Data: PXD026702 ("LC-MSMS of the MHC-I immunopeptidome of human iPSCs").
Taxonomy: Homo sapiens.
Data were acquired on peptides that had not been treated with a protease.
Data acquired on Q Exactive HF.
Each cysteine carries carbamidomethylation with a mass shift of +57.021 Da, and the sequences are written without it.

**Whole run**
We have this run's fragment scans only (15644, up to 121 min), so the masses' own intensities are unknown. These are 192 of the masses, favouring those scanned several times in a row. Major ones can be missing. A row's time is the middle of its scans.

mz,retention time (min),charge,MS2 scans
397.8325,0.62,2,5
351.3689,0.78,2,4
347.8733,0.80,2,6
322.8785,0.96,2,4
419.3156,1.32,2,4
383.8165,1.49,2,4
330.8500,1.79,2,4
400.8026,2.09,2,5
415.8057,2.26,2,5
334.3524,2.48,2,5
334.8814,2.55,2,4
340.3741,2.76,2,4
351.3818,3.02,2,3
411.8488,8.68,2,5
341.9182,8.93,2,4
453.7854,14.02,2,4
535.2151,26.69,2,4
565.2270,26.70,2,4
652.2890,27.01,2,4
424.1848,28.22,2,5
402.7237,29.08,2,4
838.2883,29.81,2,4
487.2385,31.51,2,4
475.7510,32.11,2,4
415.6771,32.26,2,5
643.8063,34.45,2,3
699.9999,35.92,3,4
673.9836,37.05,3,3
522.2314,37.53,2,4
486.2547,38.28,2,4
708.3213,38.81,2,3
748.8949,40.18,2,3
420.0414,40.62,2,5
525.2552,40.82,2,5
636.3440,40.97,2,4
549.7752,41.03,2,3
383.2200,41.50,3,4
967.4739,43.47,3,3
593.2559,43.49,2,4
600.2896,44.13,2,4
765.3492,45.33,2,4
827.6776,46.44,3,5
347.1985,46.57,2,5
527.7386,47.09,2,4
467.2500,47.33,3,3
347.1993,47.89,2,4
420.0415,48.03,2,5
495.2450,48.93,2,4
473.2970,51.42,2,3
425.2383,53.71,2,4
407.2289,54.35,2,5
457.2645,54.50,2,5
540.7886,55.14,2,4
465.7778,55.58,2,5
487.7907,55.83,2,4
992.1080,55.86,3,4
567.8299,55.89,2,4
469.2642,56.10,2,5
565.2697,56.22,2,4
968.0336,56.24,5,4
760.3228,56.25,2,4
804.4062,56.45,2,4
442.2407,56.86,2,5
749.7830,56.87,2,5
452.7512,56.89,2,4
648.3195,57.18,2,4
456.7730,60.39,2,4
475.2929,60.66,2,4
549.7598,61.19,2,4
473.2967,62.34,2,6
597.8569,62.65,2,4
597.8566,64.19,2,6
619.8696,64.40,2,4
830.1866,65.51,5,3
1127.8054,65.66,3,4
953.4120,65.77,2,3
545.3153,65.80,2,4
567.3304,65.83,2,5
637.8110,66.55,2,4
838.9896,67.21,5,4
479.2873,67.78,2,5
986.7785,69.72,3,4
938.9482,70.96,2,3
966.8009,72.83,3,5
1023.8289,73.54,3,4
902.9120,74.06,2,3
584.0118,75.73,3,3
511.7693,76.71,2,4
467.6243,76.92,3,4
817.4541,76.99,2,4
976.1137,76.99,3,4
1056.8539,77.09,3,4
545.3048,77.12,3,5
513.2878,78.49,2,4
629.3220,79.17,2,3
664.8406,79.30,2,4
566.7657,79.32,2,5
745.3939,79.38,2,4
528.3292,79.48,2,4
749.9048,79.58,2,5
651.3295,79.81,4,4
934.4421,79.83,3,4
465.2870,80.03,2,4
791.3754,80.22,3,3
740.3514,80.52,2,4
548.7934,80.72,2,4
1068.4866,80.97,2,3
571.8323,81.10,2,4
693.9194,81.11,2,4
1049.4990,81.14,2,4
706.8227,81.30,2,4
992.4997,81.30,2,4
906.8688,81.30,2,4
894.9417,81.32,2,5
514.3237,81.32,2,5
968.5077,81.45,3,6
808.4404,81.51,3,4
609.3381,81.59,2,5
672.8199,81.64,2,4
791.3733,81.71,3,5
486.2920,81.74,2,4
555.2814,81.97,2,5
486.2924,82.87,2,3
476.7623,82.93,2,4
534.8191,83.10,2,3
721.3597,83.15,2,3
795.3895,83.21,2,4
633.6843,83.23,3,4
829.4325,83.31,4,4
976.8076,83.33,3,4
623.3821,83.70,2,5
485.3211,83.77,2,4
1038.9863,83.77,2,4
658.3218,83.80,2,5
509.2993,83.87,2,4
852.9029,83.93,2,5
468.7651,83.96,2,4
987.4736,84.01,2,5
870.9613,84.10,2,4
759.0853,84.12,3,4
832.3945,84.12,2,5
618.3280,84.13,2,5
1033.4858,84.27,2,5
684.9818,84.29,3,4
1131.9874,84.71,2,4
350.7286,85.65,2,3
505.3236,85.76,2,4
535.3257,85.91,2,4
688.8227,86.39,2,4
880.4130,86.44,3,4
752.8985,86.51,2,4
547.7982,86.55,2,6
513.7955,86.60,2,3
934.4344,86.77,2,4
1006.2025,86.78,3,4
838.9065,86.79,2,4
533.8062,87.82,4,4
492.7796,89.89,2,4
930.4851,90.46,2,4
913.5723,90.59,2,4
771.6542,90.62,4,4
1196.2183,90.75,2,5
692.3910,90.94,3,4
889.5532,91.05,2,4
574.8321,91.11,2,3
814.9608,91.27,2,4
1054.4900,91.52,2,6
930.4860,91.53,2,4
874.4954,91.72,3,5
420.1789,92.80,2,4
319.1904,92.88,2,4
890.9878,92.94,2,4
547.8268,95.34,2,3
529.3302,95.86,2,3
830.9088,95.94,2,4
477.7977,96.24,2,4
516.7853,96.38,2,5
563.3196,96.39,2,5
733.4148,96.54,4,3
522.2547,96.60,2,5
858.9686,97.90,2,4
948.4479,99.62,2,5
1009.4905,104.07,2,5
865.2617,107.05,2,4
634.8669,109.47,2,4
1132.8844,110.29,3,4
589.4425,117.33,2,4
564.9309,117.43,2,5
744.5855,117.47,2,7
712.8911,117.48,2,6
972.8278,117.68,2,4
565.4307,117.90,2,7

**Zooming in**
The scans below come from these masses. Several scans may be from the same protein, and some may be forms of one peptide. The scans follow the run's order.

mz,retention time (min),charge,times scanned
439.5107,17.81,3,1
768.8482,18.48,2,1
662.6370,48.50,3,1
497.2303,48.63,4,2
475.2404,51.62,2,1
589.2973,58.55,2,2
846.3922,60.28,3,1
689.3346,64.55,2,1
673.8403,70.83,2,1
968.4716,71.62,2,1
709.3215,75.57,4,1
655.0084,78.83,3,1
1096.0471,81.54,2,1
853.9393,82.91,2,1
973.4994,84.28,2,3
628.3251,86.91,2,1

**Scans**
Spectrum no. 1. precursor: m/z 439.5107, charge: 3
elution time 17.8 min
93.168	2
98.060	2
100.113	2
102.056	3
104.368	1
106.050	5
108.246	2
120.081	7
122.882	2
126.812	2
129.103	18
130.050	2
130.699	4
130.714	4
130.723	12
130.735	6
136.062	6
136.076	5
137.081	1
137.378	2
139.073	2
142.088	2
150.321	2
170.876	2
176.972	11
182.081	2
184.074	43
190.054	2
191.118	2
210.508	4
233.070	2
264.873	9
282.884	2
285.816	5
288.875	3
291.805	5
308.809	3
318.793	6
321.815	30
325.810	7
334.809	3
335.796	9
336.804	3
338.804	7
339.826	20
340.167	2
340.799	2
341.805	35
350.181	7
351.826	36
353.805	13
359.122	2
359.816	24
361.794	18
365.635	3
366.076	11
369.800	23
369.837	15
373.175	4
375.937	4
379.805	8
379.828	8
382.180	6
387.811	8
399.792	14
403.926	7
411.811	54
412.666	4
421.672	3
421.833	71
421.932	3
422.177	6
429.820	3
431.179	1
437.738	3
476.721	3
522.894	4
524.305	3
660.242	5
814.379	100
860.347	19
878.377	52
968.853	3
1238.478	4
Interpretation: not identified

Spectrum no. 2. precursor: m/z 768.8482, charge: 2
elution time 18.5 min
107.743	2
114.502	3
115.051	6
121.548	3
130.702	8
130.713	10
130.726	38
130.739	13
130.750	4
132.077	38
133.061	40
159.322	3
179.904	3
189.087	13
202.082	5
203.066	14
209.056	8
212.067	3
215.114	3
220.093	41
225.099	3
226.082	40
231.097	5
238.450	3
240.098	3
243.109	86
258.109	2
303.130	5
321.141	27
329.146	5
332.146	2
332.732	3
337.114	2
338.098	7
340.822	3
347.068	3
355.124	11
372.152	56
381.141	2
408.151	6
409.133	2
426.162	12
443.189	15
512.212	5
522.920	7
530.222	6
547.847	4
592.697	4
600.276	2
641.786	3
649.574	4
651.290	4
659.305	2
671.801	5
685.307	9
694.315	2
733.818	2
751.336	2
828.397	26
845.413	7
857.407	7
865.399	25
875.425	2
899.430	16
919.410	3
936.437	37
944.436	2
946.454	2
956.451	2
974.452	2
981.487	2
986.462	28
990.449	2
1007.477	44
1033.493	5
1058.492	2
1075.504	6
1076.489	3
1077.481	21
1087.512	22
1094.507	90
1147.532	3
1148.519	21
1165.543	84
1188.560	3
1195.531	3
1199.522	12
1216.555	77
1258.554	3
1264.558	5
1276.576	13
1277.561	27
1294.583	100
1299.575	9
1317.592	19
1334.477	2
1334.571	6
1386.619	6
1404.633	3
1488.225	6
Interpretation: NQEASAARASTETSN
Confidence: high, 99%
Alternative assignments: nothing close
Source protein: Biorientation of chromosomes in cell division protein 1-like 1 (BOD1L1, Q8NFC6)
Annotated peaks: 115.051 y(1)-H2O; 133.061 y(1); 189.087 int. ST; 202.082 y(2)-H2O; 203.066 y(2)-NH3; 215.114 a(2); 220.093 y(2); 225.099 b(2)-H2O; 226.082 b(2)-NH3; 231.097 int. TE; 240.098 int. QE-H2O; 243.109 b(2); 258.109 int. QE; 303.130 y(3)-H2O; 321.141 y(3); 329.146 int. QEA; 332.146 int. TET; 355.124 b(3)-NH3; 372.152 b(3); 426.162 b(4)-NH3; 443.189 b(4); 512.212 b(5)-H2O; 530.222 b(5); 659.305 b(13)(2+); 694.315 b(14)-NH3(2+); 828.397 b(8); 865.399 y(8); 899.430 b(9); 919.410 y(9)-NH3; 936.437 y(9); 986.462 b(10); 990.449 y(10)-NH3; 1007.477 y(10); 1076.489 y(11)-H2O; 1077.481 y(11)-NH3; 1087.512 b(11); 1094.507 y(11); 1147.532 y(12)-H2O; 1148.519 y(12)-NH3; 1165.543 y(12); 1188.560 a(12); 1199.522 b(12)-NH3; 1216.555 b(12); 1276.576 y(13)-H2O; 1277.561 y(13)-NH3; 1294.583 y(13); 1317.592 b(13); 1386.619 b(14)-H2O; 1404.633 b(14)

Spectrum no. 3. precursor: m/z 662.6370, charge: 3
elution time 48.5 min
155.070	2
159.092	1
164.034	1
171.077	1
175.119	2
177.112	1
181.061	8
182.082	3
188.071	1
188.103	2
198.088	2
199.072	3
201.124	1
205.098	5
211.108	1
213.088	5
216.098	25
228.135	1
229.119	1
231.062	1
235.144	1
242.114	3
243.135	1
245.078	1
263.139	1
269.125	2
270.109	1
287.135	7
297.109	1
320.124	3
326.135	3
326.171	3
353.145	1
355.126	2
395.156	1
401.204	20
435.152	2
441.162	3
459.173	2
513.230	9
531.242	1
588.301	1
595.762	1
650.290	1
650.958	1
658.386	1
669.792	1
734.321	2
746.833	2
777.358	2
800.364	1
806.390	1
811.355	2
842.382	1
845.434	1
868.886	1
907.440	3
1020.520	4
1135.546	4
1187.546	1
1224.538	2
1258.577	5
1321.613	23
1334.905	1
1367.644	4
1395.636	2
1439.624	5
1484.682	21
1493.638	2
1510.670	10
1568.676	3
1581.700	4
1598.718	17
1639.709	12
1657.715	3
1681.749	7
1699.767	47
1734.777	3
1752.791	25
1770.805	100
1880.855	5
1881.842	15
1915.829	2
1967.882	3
Interpretation: SQATNYGEDLTRHHDEL
Confidence: high, 99%
Alternative assignments: nothing close
Source protein: Reticulocalbin-3 (RCN3, Q96D15)
Annotated peaks: 188.103 a(2); 198.088 b(2)-H2O; 199.072 b(2)-NH3; 201.124 int. DL-CO; 216.098 b(2); 229.119 int. DL; 243.135 y(2)-H2O; 245.078 int. ED; 269.125 b(3)-H2O; 270.109 b(3)-NH3; 287.135 b(3); 513.230 y(4); 650.290 y(5); 806.390 y(6); 907.440 y(7); 1020.520 y(8); 1135.546 y(9); 1321.613 y(11); 1484.682 y(12); 1581.700 y(13)-NH3; 1598.718 y(13); 1681.749 y(14)-H2O; 1699.767 y(14); 1752.791 y(15)-H2O; 1770.805 y(15); 1880.855 y(16)-H2O; 1881.842 y(16)-NH3

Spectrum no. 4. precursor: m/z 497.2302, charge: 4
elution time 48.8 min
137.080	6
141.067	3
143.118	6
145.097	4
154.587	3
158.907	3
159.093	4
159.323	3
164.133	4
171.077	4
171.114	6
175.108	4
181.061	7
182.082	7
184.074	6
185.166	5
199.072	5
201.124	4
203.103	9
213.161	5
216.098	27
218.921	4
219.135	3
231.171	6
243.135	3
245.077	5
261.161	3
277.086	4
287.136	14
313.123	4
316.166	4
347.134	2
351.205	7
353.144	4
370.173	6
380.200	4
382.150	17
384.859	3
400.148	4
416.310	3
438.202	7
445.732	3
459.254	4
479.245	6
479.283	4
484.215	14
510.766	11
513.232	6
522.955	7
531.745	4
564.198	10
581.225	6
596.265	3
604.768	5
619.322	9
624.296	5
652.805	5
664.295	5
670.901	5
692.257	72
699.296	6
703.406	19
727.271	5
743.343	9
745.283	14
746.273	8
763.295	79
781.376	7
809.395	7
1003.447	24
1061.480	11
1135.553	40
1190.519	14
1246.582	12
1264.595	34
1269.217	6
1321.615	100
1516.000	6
Same neutral mass as scan 3, at another charge and at about the same time. Shared peaks include that scan's b(2), b(3), y(4), y(9) and y(11).
Interpretation: SQATNYGEDLTRHHDEL
Confidence: fairly high, 90%
Alternative assignments: nothing close
Source protein: Reticulocalbin-3 (RCN3, Q96D15)
Annotated peaks: 199.072 b(2)-NH3; 216.098 b(2); 243.135 y(2)-H2O; 287.136 b(3); 370.173 b(4)-H2O; 484.215 b(5)-H2O; 510.766 y(8)(2+); 513.232 y(4); 652.805 y(11)-NH3(2+); 1135.553 y(9); 1246.582 y(10)-H2O; 1264.595 y(10); 1321.615 y(11)

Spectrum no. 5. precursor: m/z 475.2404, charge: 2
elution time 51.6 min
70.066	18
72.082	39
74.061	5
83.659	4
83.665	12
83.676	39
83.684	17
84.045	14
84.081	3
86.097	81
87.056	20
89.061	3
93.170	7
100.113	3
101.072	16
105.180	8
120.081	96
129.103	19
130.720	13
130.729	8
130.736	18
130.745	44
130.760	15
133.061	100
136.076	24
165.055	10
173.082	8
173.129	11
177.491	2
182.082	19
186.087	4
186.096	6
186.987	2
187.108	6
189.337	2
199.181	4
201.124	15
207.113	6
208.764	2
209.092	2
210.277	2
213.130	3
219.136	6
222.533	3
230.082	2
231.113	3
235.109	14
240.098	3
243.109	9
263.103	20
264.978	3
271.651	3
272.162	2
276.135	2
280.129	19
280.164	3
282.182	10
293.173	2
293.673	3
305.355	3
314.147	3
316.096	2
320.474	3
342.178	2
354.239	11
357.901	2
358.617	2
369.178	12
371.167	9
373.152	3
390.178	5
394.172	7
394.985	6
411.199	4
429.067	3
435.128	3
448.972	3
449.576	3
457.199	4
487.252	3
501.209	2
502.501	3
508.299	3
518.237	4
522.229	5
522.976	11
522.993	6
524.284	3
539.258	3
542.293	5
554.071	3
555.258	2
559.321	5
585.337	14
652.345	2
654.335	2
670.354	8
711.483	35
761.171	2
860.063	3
Interpretation: LSVGGQQFN
Confidence: fairly high, 95%
Alternative assignments: nothing close
Source protein: Double-stranded RNA-binding protein Staufen homolog 1 (STAU1, O95793)
Annotated peaks: 72.082 V immonium; 84.045 Q-NH3 immonium; 86.097 L/I immonium; 87.056 N immonium; 101.072 Q immonium; 120.081 F immonium; 133.061 y(1); 173.129 a(2); 201.124 b(2); 243.109 int. GGQ; 263.103 y(2)-NH3; 280.129 y(2); 282.182 b(3)-H2O; 314.147 int. GQQ; 342.178 int. VGGQ; 371.167 int. GGQQ; 390.178 y(3)-H2O; 518.237 y(4)-H2O; 524.284 b(6)-H2O; 542.293 b(6); 652.345 b(7)-H2O; 670.354 b(7)

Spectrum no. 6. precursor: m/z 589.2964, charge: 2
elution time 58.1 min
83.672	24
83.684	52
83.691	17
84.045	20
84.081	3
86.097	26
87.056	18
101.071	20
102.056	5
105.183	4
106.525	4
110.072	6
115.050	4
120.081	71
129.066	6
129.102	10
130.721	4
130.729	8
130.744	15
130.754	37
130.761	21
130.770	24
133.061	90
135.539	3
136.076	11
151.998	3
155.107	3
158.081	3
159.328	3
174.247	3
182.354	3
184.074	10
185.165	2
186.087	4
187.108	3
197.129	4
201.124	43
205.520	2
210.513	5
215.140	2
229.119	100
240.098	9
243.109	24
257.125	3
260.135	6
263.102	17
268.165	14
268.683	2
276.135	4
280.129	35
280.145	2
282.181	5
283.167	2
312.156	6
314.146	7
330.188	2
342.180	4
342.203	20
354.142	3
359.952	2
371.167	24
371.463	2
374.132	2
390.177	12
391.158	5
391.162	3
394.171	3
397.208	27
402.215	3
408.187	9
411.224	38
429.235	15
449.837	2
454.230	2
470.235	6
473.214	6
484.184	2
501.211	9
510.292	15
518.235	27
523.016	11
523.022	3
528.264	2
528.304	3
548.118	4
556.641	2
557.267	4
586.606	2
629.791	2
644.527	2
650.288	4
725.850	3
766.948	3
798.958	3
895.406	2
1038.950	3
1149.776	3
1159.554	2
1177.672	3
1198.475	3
Relative to scan 5, this peptide measures about 228.11 Da heavier. The peaks in common include that scan's y(1) and y(2). Shifted by that mass: that scan's b(2) to 429.235 (b(4) here).
Interpretation: VELSVGGQQFN
Confidence: high, 99%
Alternative assignments: nothing close
Source protein: Double-stranded RNA-binding protein Staufen homolog 1 (STAU1, O95793)
Annotated peaks: 84.045 E-H2O immonium; 86.097 L/I immonium; 87.056 N immonium; 101.071 Q immonium; 102.056 E immonium; 115.050 y(1)-H2O; 120.081 F immonium; 133.061 y(1); 186.087 int. GQ; 187.108 int. SV; 201.124 a(2); 229.119 b(2); 243.109 int. GGQ; 257.125 int. QQ; 263.102 y(2)-NH3; 276.135 int. QF; 280.129 y(2); 314.146 int. GQQ; 342.180 int. VGGQ; 342.203 b(3); 371.167 int. GGQQ; 390.177 y(3)-H2O; 391.162 y(3)-NH3; 408.187 y(3); 411.224 b(4)-H2O; 429.235 b(4); 510.292 b(5)-H2O; 518.235 y(4)-H2O; 528.304 b(5); 650.288 y(6)

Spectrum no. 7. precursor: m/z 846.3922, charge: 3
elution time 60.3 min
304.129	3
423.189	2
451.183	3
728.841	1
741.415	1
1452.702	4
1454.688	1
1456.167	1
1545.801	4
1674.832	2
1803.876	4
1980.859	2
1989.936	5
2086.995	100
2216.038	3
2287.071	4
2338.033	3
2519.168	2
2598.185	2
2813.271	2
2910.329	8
Interpretation: YSAEPGEEEPAWVQTERQQFR
Confidence: fairly high, 90%
Alternative assignments: nothing close
Source protein: Reticulocalbin-3 (RCN3, Q96D15)
Annotated peaks: 304.129 b(3)-H2O; 423.189 a(4); 451.183 b(4); 1545.801 y(12); 1674.832 y(13); 1803.876 y(14); 1989.936 y(16); 2086.995 y(17); 2216.038 y(18); 2287.071 y(19)

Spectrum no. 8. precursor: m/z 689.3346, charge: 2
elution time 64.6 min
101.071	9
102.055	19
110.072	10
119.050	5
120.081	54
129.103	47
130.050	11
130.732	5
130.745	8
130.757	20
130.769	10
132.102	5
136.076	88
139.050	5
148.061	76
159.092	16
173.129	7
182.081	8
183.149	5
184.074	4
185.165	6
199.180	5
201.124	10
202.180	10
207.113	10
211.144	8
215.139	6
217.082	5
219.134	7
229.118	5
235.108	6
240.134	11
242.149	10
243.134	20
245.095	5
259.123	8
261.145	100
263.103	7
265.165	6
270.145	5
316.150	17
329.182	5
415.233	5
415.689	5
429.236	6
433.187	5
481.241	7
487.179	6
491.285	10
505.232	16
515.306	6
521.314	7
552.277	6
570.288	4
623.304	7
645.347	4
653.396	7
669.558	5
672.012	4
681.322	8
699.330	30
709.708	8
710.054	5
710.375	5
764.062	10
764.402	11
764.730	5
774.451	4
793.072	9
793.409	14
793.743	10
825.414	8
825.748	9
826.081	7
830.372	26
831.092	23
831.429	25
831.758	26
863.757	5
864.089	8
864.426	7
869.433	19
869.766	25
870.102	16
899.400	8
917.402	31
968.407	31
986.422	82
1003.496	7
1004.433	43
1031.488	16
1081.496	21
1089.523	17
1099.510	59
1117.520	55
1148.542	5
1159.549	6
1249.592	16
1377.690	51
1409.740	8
Interpretation: [Gln->pyro-Glu]-QKTGTAEMSSILE
Confidence: high, 99%
Alternative assignments: nothing close
Source protein: ATP synthase F(1) complex subunit alpha, mitochondrial (ATP5F1A, P25705)
Annotated peaks: 101.071 Q immonium; 102.055 E immonium; 130.050 y(1)-H2O; 148.061 y(1); 240.134 b(2); 243.134 y(2)-H2O; 261.145 y(2); 415.689 b(8)(2+); 481.241 b(5)-H2O; 552.277 b(6)-H2O; 570.288 b(6); 681.322 b(7)-H2O; 699.330 b(7); 830.372 b(8); 899.400 b(9)-H2O; 917.402 b(9); 986.422 b(10)-H2O; 1004.433 b(10); 1089.523 a(11); 1099.510 b(11)-H2O; 1117.520 b(11); 1249.592 y(12)-NH3

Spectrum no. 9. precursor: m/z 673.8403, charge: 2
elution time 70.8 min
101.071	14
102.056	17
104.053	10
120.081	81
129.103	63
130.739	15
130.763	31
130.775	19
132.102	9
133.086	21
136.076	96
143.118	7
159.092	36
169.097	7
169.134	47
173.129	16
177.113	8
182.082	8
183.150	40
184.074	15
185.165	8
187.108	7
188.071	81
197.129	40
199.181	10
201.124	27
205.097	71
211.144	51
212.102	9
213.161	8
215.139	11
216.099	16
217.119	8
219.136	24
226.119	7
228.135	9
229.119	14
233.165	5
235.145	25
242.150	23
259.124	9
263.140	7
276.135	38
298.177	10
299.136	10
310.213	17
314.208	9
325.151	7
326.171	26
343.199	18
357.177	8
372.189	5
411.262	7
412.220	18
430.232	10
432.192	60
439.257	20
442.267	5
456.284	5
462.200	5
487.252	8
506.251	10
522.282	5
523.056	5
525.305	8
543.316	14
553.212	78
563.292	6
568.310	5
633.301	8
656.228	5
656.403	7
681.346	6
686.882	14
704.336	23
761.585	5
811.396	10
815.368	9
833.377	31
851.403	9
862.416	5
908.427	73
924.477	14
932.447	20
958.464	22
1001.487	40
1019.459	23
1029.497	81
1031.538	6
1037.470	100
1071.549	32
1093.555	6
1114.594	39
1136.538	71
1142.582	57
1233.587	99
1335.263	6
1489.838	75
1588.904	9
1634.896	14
Interpretation: LPVEGGKGGEFAW
Confidence: high, 99%
Alternative assignments: nothing close
Source protein: Midasin (MDN1, Q9NU22)
Annotated peaks: 102.056 E immonium; 120.081 F immonium; 159.092 W immonium; 183.150 a(2); 205.097 y(1); 211.144 b(2); 276.135 y(2); 310.213 b(3); 326.171 int. PVE; 372.189 int. EGGK; 411.262 a(4); 439.257 b(4); 568.310 int. PVEGGK; 851.403 y(8); 908.427 y(9); 924.477 b(10); 1019.459 y(10)-H2O; 1037.470 y(10); 1071.549 b(11); 1114.594 a(12); 1136.538 y(11); 1142.582 b(12); 1233.587 y(12)

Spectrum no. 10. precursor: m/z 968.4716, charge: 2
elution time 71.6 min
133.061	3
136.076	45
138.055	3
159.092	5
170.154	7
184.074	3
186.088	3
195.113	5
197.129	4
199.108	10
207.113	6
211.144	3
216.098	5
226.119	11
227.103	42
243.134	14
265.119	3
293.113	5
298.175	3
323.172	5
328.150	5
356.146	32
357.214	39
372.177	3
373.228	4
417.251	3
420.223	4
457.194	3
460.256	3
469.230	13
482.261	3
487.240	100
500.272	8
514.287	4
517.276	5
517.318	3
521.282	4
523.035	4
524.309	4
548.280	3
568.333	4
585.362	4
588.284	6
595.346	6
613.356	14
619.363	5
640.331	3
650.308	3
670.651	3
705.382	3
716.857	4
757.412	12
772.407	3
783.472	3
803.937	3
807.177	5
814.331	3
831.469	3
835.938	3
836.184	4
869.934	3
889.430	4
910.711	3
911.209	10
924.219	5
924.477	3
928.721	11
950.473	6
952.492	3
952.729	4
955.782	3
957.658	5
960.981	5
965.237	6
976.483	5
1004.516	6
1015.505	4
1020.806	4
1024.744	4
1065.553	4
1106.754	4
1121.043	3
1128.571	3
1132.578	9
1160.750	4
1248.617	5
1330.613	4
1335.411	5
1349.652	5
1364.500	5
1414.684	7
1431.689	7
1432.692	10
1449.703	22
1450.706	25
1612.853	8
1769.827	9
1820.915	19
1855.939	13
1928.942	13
Interpretation: MKIFVGNVDGADTTPEEL
Confidence: fairly high, 90%
Alternative assignments: nothing close
Source protein: RNA-binding protein 14 (RBM14, Q96PK6)
Annotated peaks: 243.134 y(2)-H2O; 328.150 int. TPE; 356.146 int. PEE; 372.177 y(3)-H2O; 373.228 b(3); 417.251 int. IFVG; 457.194 int. TPEE; 469.230 y(4)-H2O; 487.240 y(4); 588.284 y(5); 619.363 b(5); 772.407 b(7)-H2O; 1004.516 b(9); 1132.578 b(11); 1431.689 b(14)-H2O; 1432.692 b(14)-NH3; 1449.703 b(14); 1450.706 b(14) isotope

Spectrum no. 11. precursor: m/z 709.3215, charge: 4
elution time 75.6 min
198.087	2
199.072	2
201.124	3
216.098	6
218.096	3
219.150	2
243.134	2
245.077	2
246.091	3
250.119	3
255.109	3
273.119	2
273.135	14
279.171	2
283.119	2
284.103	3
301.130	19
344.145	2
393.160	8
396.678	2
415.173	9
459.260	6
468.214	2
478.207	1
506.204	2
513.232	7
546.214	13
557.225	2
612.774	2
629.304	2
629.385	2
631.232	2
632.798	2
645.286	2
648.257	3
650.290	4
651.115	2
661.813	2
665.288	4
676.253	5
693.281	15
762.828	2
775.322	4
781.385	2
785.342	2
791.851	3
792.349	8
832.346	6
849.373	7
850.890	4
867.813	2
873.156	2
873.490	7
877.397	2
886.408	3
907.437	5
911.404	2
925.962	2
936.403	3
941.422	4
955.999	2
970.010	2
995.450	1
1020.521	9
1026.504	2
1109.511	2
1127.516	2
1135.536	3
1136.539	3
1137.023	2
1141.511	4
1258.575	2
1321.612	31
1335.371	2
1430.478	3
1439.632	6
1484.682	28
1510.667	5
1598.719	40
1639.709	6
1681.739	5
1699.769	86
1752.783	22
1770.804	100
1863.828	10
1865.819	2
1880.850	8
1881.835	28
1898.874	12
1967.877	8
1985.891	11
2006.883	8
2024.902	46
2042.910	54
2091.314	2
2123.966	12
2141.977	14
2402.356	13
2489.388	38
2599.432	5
Compared with scan 3, the neutral mass is about 848.37 Da heavier. Shared peaks include scan 3's y(5), y(7), y(8), y(11), y(12), y(13), y(14) and y(15).
Interpretation: NWNMFVGSQATNYGEDLTRHHDEL
Confidence: high, 99%
Alternative assignments: nothing close
Source protein: Reticulocalbin-3 (RCN3, Q96D15)
Annotated peaks: 198.087 int. SQ-H2O; 216.098 int. SQ; 218.096 int. NM-CO; 243.134 y(2)-H2O; 245.077 int. ED; 246.091 int. NM; 255.109 int. GSQ-H2O; 273.119 int. GSQ; 273.135 a(2); 283.119 b(2)-H2O; 284.103 b(2)-NH3; 301.130 b(2); 393.160 int. NMF; 415.173 b(3); 513.232 y(4); 546.214 b(4); 632.798 y(10)(2+); 650.290 y(5); 665.288 a(5); 676.253 b(5)-NH3; 693.281 b(5); 775.322 b(6)-NH3; 792.349 b(6); 832.346 b(7)-NH3; 849.373 b(7); 877.397 y(15)-NH3(2+); 907.437 y(7); 936.403 b(8); 941.422 y(16)-NH3(2+); 1020.521 y(8); 1258.575 y(22)-H2O(2+); 1321.612 y(11); 1484.682 y(12); 1598.719 y(13); 1699.769 y(14); 1752.783 y(15)-H2O; 1770.804 y(15); 1880.850 y(16)-H2O; 1881.835 y(16)-NH3; 1898.874 y(16); 1967.877 y(17)-H2O; 1985.891 y(17); 2024.902 y(18)-H2O; 2042.910 y(18); 2123.966 y(19)-H2O; 2141.977 y(19)

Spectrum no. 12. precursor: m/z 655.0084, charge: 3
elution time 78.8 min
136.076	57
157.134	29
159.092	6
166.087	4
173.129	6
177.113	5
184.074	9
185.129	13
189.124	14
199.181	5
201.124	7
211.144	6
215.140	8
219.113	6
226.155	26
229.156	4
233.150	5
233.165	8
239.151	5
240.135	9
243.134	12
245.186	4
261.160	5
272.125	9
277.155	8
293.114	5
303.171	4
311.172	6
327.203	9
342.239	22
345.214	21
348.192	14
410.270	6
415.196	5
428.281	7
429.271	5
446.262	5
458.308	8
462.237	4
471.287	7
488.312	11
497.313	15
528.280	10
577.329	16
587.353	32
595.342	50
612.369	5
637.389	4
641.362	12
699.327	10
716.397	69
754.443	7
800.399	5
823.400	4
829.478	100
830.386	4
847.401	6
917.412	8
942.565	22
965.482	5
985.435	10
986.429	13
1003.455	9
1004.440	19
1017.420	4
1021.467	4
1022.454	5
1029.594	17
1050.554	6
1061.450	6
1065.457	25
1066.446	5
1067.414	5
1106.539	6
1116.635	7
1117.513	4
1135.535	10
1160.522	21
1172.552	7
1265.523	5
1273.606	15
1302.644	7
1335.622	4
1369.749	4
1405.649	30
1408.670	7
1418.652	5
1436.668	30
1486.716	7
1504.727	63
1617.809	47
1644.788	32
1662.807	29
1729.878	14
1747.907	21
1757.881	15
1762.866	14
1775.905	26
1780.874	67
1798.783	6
Interpretation: QKTGTAEMSSILEERILG
Confidence: fairly high, 90%
Alternative assignments: nothing close
Source protein: ATP synthase F(1) complex subunit alpha, mitochondrial (ATP5F1A, P25705)
Annotated peaks: 189.124 y(2); 239.151 b(2)-H2O; 240.135 b(2)-NH3; 415.196 b(8)-H2O(2+); 458.308 y(4); 528.280 int. LEER; 587.353 y(5); 699.327 b(7)-NH3; 716.397 y(6); 829.478 y(7); 847.401 b(8); 917.412 b(9)-NH3; 942.565 y(8); 1003.455 b(10)-H2O; 1004.440 b(10)-NH3; 1021.467 b(10); 1029.594 y(9); 1116.635 y(10); 1117.513 b(11)-NH3; 1644.788 b(15)-NH3; 1757.881 b(16)-NH3

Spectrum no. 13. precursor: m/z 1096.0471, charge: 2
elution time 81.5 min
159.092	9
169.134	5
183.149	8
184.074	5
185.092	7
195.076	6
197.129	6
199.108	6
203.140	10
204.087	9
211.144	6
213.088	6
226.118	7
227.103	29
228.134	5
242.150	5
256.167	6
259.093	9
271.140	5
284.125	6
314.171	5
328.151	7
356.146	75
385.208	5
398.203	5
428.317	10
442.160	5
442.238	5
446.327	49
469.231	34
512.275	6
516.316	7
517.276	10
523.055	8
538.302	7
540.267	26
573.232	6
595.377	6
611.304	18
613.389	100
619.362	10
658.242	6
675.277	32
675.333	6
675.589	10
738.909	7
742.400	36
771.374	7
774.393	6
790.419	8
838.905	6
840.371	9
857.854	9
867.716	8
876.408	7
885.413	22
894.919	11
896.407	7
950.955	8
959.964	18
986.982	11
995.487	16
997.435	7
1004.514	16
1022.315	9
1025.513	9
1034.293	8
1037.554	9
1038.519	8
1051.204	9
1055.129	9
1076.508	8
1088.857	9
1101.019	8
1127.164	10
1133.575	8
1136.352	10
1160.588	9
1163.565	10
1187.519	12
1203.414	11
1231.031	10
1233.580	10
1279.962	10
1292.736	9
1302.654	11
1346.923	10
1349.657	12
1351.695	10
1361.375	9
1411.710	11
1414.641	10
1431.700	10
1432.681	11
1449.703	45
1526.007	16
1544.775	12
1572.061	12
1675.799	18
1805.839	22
Relative to scan 10, this peptide measures about 255.15 Da heavier. Shared peaks include scan 10's b(5), b(9) and b(14). Shifted by that mass: that scan's y(4) to 742.400 (y(7) here).
Interpretation: MKIFVGNVDGADTTPEELAAL
Confidence: fairly high, 90%
Alternative assignments: nothing close
Source protein: RNA-binding protein 14 (RBM14, Q96PK6)
Annotated peaks: 203.140 y(2); 256.167 y(3)-H2O; 619.362 b(5); 742.400 y(7); 790.419 b(7); 950.955 b(18)-NH3(2+); 1004.514 b(9); 1431.700 b(14)-H2O; 1432.681 b(14)-NH3; 1449.703 b(14); 1675.799 b(16)

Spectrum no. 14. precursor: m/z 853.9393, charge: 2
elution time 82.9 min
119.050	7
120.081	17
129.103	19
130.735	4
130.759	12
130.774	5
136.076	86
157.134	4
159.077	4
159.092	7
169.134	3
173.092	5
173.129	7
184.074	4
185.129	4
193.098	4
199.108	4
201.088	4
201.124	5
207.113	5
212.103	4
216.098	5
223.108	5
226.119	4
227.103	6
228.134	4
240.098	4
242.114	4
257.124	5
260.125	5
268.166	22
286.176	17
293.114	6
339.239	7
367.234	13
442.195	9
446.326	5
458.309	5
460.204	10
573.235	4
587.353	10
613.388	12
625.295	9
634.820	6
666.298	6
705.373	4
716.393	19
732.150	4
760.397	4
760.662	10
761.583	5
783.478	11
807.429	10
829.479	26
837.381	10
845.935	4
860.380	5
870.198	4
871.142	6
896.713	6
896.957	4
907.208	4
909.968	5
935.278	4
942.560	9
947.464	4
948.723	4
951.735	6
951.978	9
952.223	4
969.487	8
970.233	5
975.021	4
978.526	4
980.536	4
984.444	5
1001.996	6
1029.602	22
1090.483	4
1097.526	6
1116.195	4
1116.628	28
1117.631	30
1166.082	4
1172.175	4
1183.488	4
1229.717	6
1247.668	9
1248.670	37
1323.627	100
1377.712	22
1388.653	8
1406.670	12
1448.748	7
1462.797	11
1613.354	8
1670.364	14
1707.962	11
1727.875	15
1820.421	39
Against scan 12, the neutral mass is about 256.14 Da lighter. The peaks in common include that scan's y(4), y(5), y(6), y(7), y(8), y(9) and y(10).
Interpretation: TGTAEMSSILEERILG
Confidence: high, 99%
Alternative assignments: nothing close
Source protein: ATP synthase F(1) complex subunit alpha, mitochondrial (ATP5F1A, P25705)
Annotated peaks: 159.077 b(2); 242.114 b(3)-H2O; 260.125 b(3); 442.195 b(5)-H2O; 458.309 y(4); 460.204 b(5); 573.235 b(6)-H2O; 587.353 y(5); 716.393 y(6); 829.479 y(7); 860.380 b(9)-H2O; 942.560 y(8); 1029.602 y(9); 1116.628 y(10); 1117.631 y(10) isotope; 1247.668 y(11)

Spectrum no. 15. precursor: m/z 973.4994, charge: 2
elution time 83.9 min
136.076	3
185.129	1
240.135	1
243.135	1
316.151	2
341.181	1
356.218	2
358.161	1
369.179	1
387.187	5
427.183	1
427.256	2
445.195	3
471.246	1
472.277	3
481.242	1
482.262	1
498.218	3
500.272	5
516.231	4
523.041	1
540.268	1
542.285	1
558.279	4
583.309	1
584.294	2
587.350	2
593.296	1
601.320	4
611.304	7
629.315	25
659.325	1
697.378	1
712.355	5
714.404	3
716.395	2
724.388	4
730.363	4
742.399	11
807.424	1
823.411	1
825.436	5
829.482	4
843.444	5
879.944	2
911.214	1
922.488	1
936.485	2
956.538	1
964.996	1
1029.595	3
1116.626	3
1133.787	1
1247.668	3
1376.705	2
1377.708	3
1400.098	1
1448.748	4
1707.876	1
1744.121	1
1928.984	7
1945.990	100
Against scan 12, the neutral mass is about 17.02 Da lighter. The peaks in common include scan 12's y(5), y(6), y(7), y(9) and y(10).
Interpretation: [Gln->pyro-Glu]-QKTGTAEMSSILEERILG
Confidence: fairly high, 90%
Alternative assignments: nothing close
Source protein: ATP synthase F(1) complex subunit alpha, mitochondrial (ATP5F1A, P25705)
Annotated peaks: 240.135 b(2); 341.181 b(3); 481.242 b(5)-H2O; 587.350 y(5); 716.395 y(6); 829.482 y(7); 964.996 parent-NH3(2+); 1029.595 y(9); 1116.626 y(10); 1247.668 y(11); 1376.705 y(12); 1945.990 parent

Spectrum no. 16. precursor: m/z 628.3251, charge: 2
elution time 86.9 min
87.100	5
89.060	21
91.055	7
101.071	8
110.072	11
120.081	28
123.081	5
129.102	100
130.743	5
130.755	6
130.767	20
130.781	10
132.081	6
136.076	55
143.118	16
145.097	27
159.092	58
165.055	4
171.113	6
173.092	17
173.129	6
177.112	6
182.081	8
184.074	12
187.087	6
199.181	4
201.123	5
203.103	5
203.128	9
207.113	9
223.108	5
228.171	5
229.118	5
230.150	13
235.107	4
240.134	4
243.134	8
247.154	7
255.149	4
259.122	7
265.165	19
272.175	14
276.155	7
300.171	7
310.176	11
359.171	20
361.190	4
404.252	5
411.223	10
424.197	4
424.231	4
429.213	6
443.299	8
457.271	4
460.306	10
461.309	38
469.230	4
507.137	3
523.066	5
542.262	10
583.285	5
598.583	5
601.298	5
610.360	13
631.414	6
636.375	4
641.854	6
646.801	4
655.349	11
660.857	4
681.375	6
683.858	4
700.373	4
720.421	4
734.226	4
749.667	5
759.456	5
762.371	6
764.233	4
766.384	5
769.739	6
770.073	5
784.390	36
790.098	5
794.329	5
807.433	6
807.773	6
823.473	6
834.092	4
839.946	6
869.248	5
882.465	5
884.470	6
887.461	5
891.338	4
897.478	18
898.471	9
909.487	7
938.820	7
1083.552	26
Interpretation: TAWLEIMTKY
Confidence: high, 99%
Alternative assignments: nothing close
Source protein: Tyrosine-protein kinase BAZ1B (BAZ1B, Q9UIG0)
Annotated peaks: 136.076 Y immonium; 145.097 a(2); 159.092 W immonium; 173.092 b(2); 182.081 y(1); 310.176 y(2); 359.171 b(3); 361.190 int. MTK; 411.223 y(3); 429.213 int. WLE; 542.262 y(4); 583.285 b(5)-H2O; 601.298 b(5); 655.349 y(5); 766.384 y(6)-H2O; 784.390 y(6); 897.478 y(7); 1083.552 y(8)

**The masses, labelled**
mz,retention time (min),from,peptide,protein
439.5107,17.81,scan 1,not assigned,-
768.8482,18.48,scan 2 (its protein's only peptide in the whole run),NQEASAARASTETSN,BOD1L1 (rests on one peptide)
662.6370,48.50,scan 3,SQATNYGEDLTRHHDEL,RCN3
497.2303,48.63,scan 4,SQATNYGEDLTRHHDEL,RCN3
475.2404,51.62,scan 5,LSVGGQQFN,STAU1
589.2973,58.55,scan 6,VELSVGGQQFN,STAU1
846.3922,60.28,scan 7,YSAEPGEEEPAWVQTERQQFR,RCN3
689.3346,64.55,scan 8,[Gln->pyro-Glu]-QKTGTAEMSSILE,ATP5F1A
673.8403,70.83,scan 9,LPVEGGKGGEFAW,MDN1
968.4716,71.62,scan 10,MKIFVGNVDGADTTPEEL,RBM14
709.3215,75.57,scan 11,NWNMFVGSQATNYGEDLTRHHDEL,RCN3
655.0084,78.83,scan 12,QKTGTAEMSSILEERILG,ATP5F1A
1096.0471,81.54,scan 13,MKIFVGNVDGADTTPEELAAL,RBM14
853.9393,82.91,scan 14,TGTAEMSSILEERILG,ATP5F1A
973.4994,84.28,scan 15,[Gln->pyro-Glu]-QKTGTAEMSSILEERILG,ATP5F1A
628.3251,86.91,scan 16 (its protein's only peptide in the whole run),TAWLEIMTKY,BAZ1B (rests on one peptide)

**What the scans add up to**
- Scans 3, 4, 7 and 11: 3 peptides of Reticulocalbin-3 (RCN3, Q96D15). These scans cover residues 230-250 and 305-328 of its 328 residues.
- Scans 5 and 6: 2 peptides of Double-stranded RNA-binding protein Staufen homolog 1 (STAU1, O95793). These scans cover residues 129-139 of its 577 residues.
- Scans 8, 12, 14 and 15: 3 peptides of ATP synthase F(1) complex subunit alpha, mitochondrial (ATP5F1A, P25705). These scans cover residues 44-61 of its 553 residues.
- Scans 10 and 13: 2 peptides of RNA-binding protein 14 (RBM14, Q96PK6). These scans cover residues 1-21 of its 669 residues.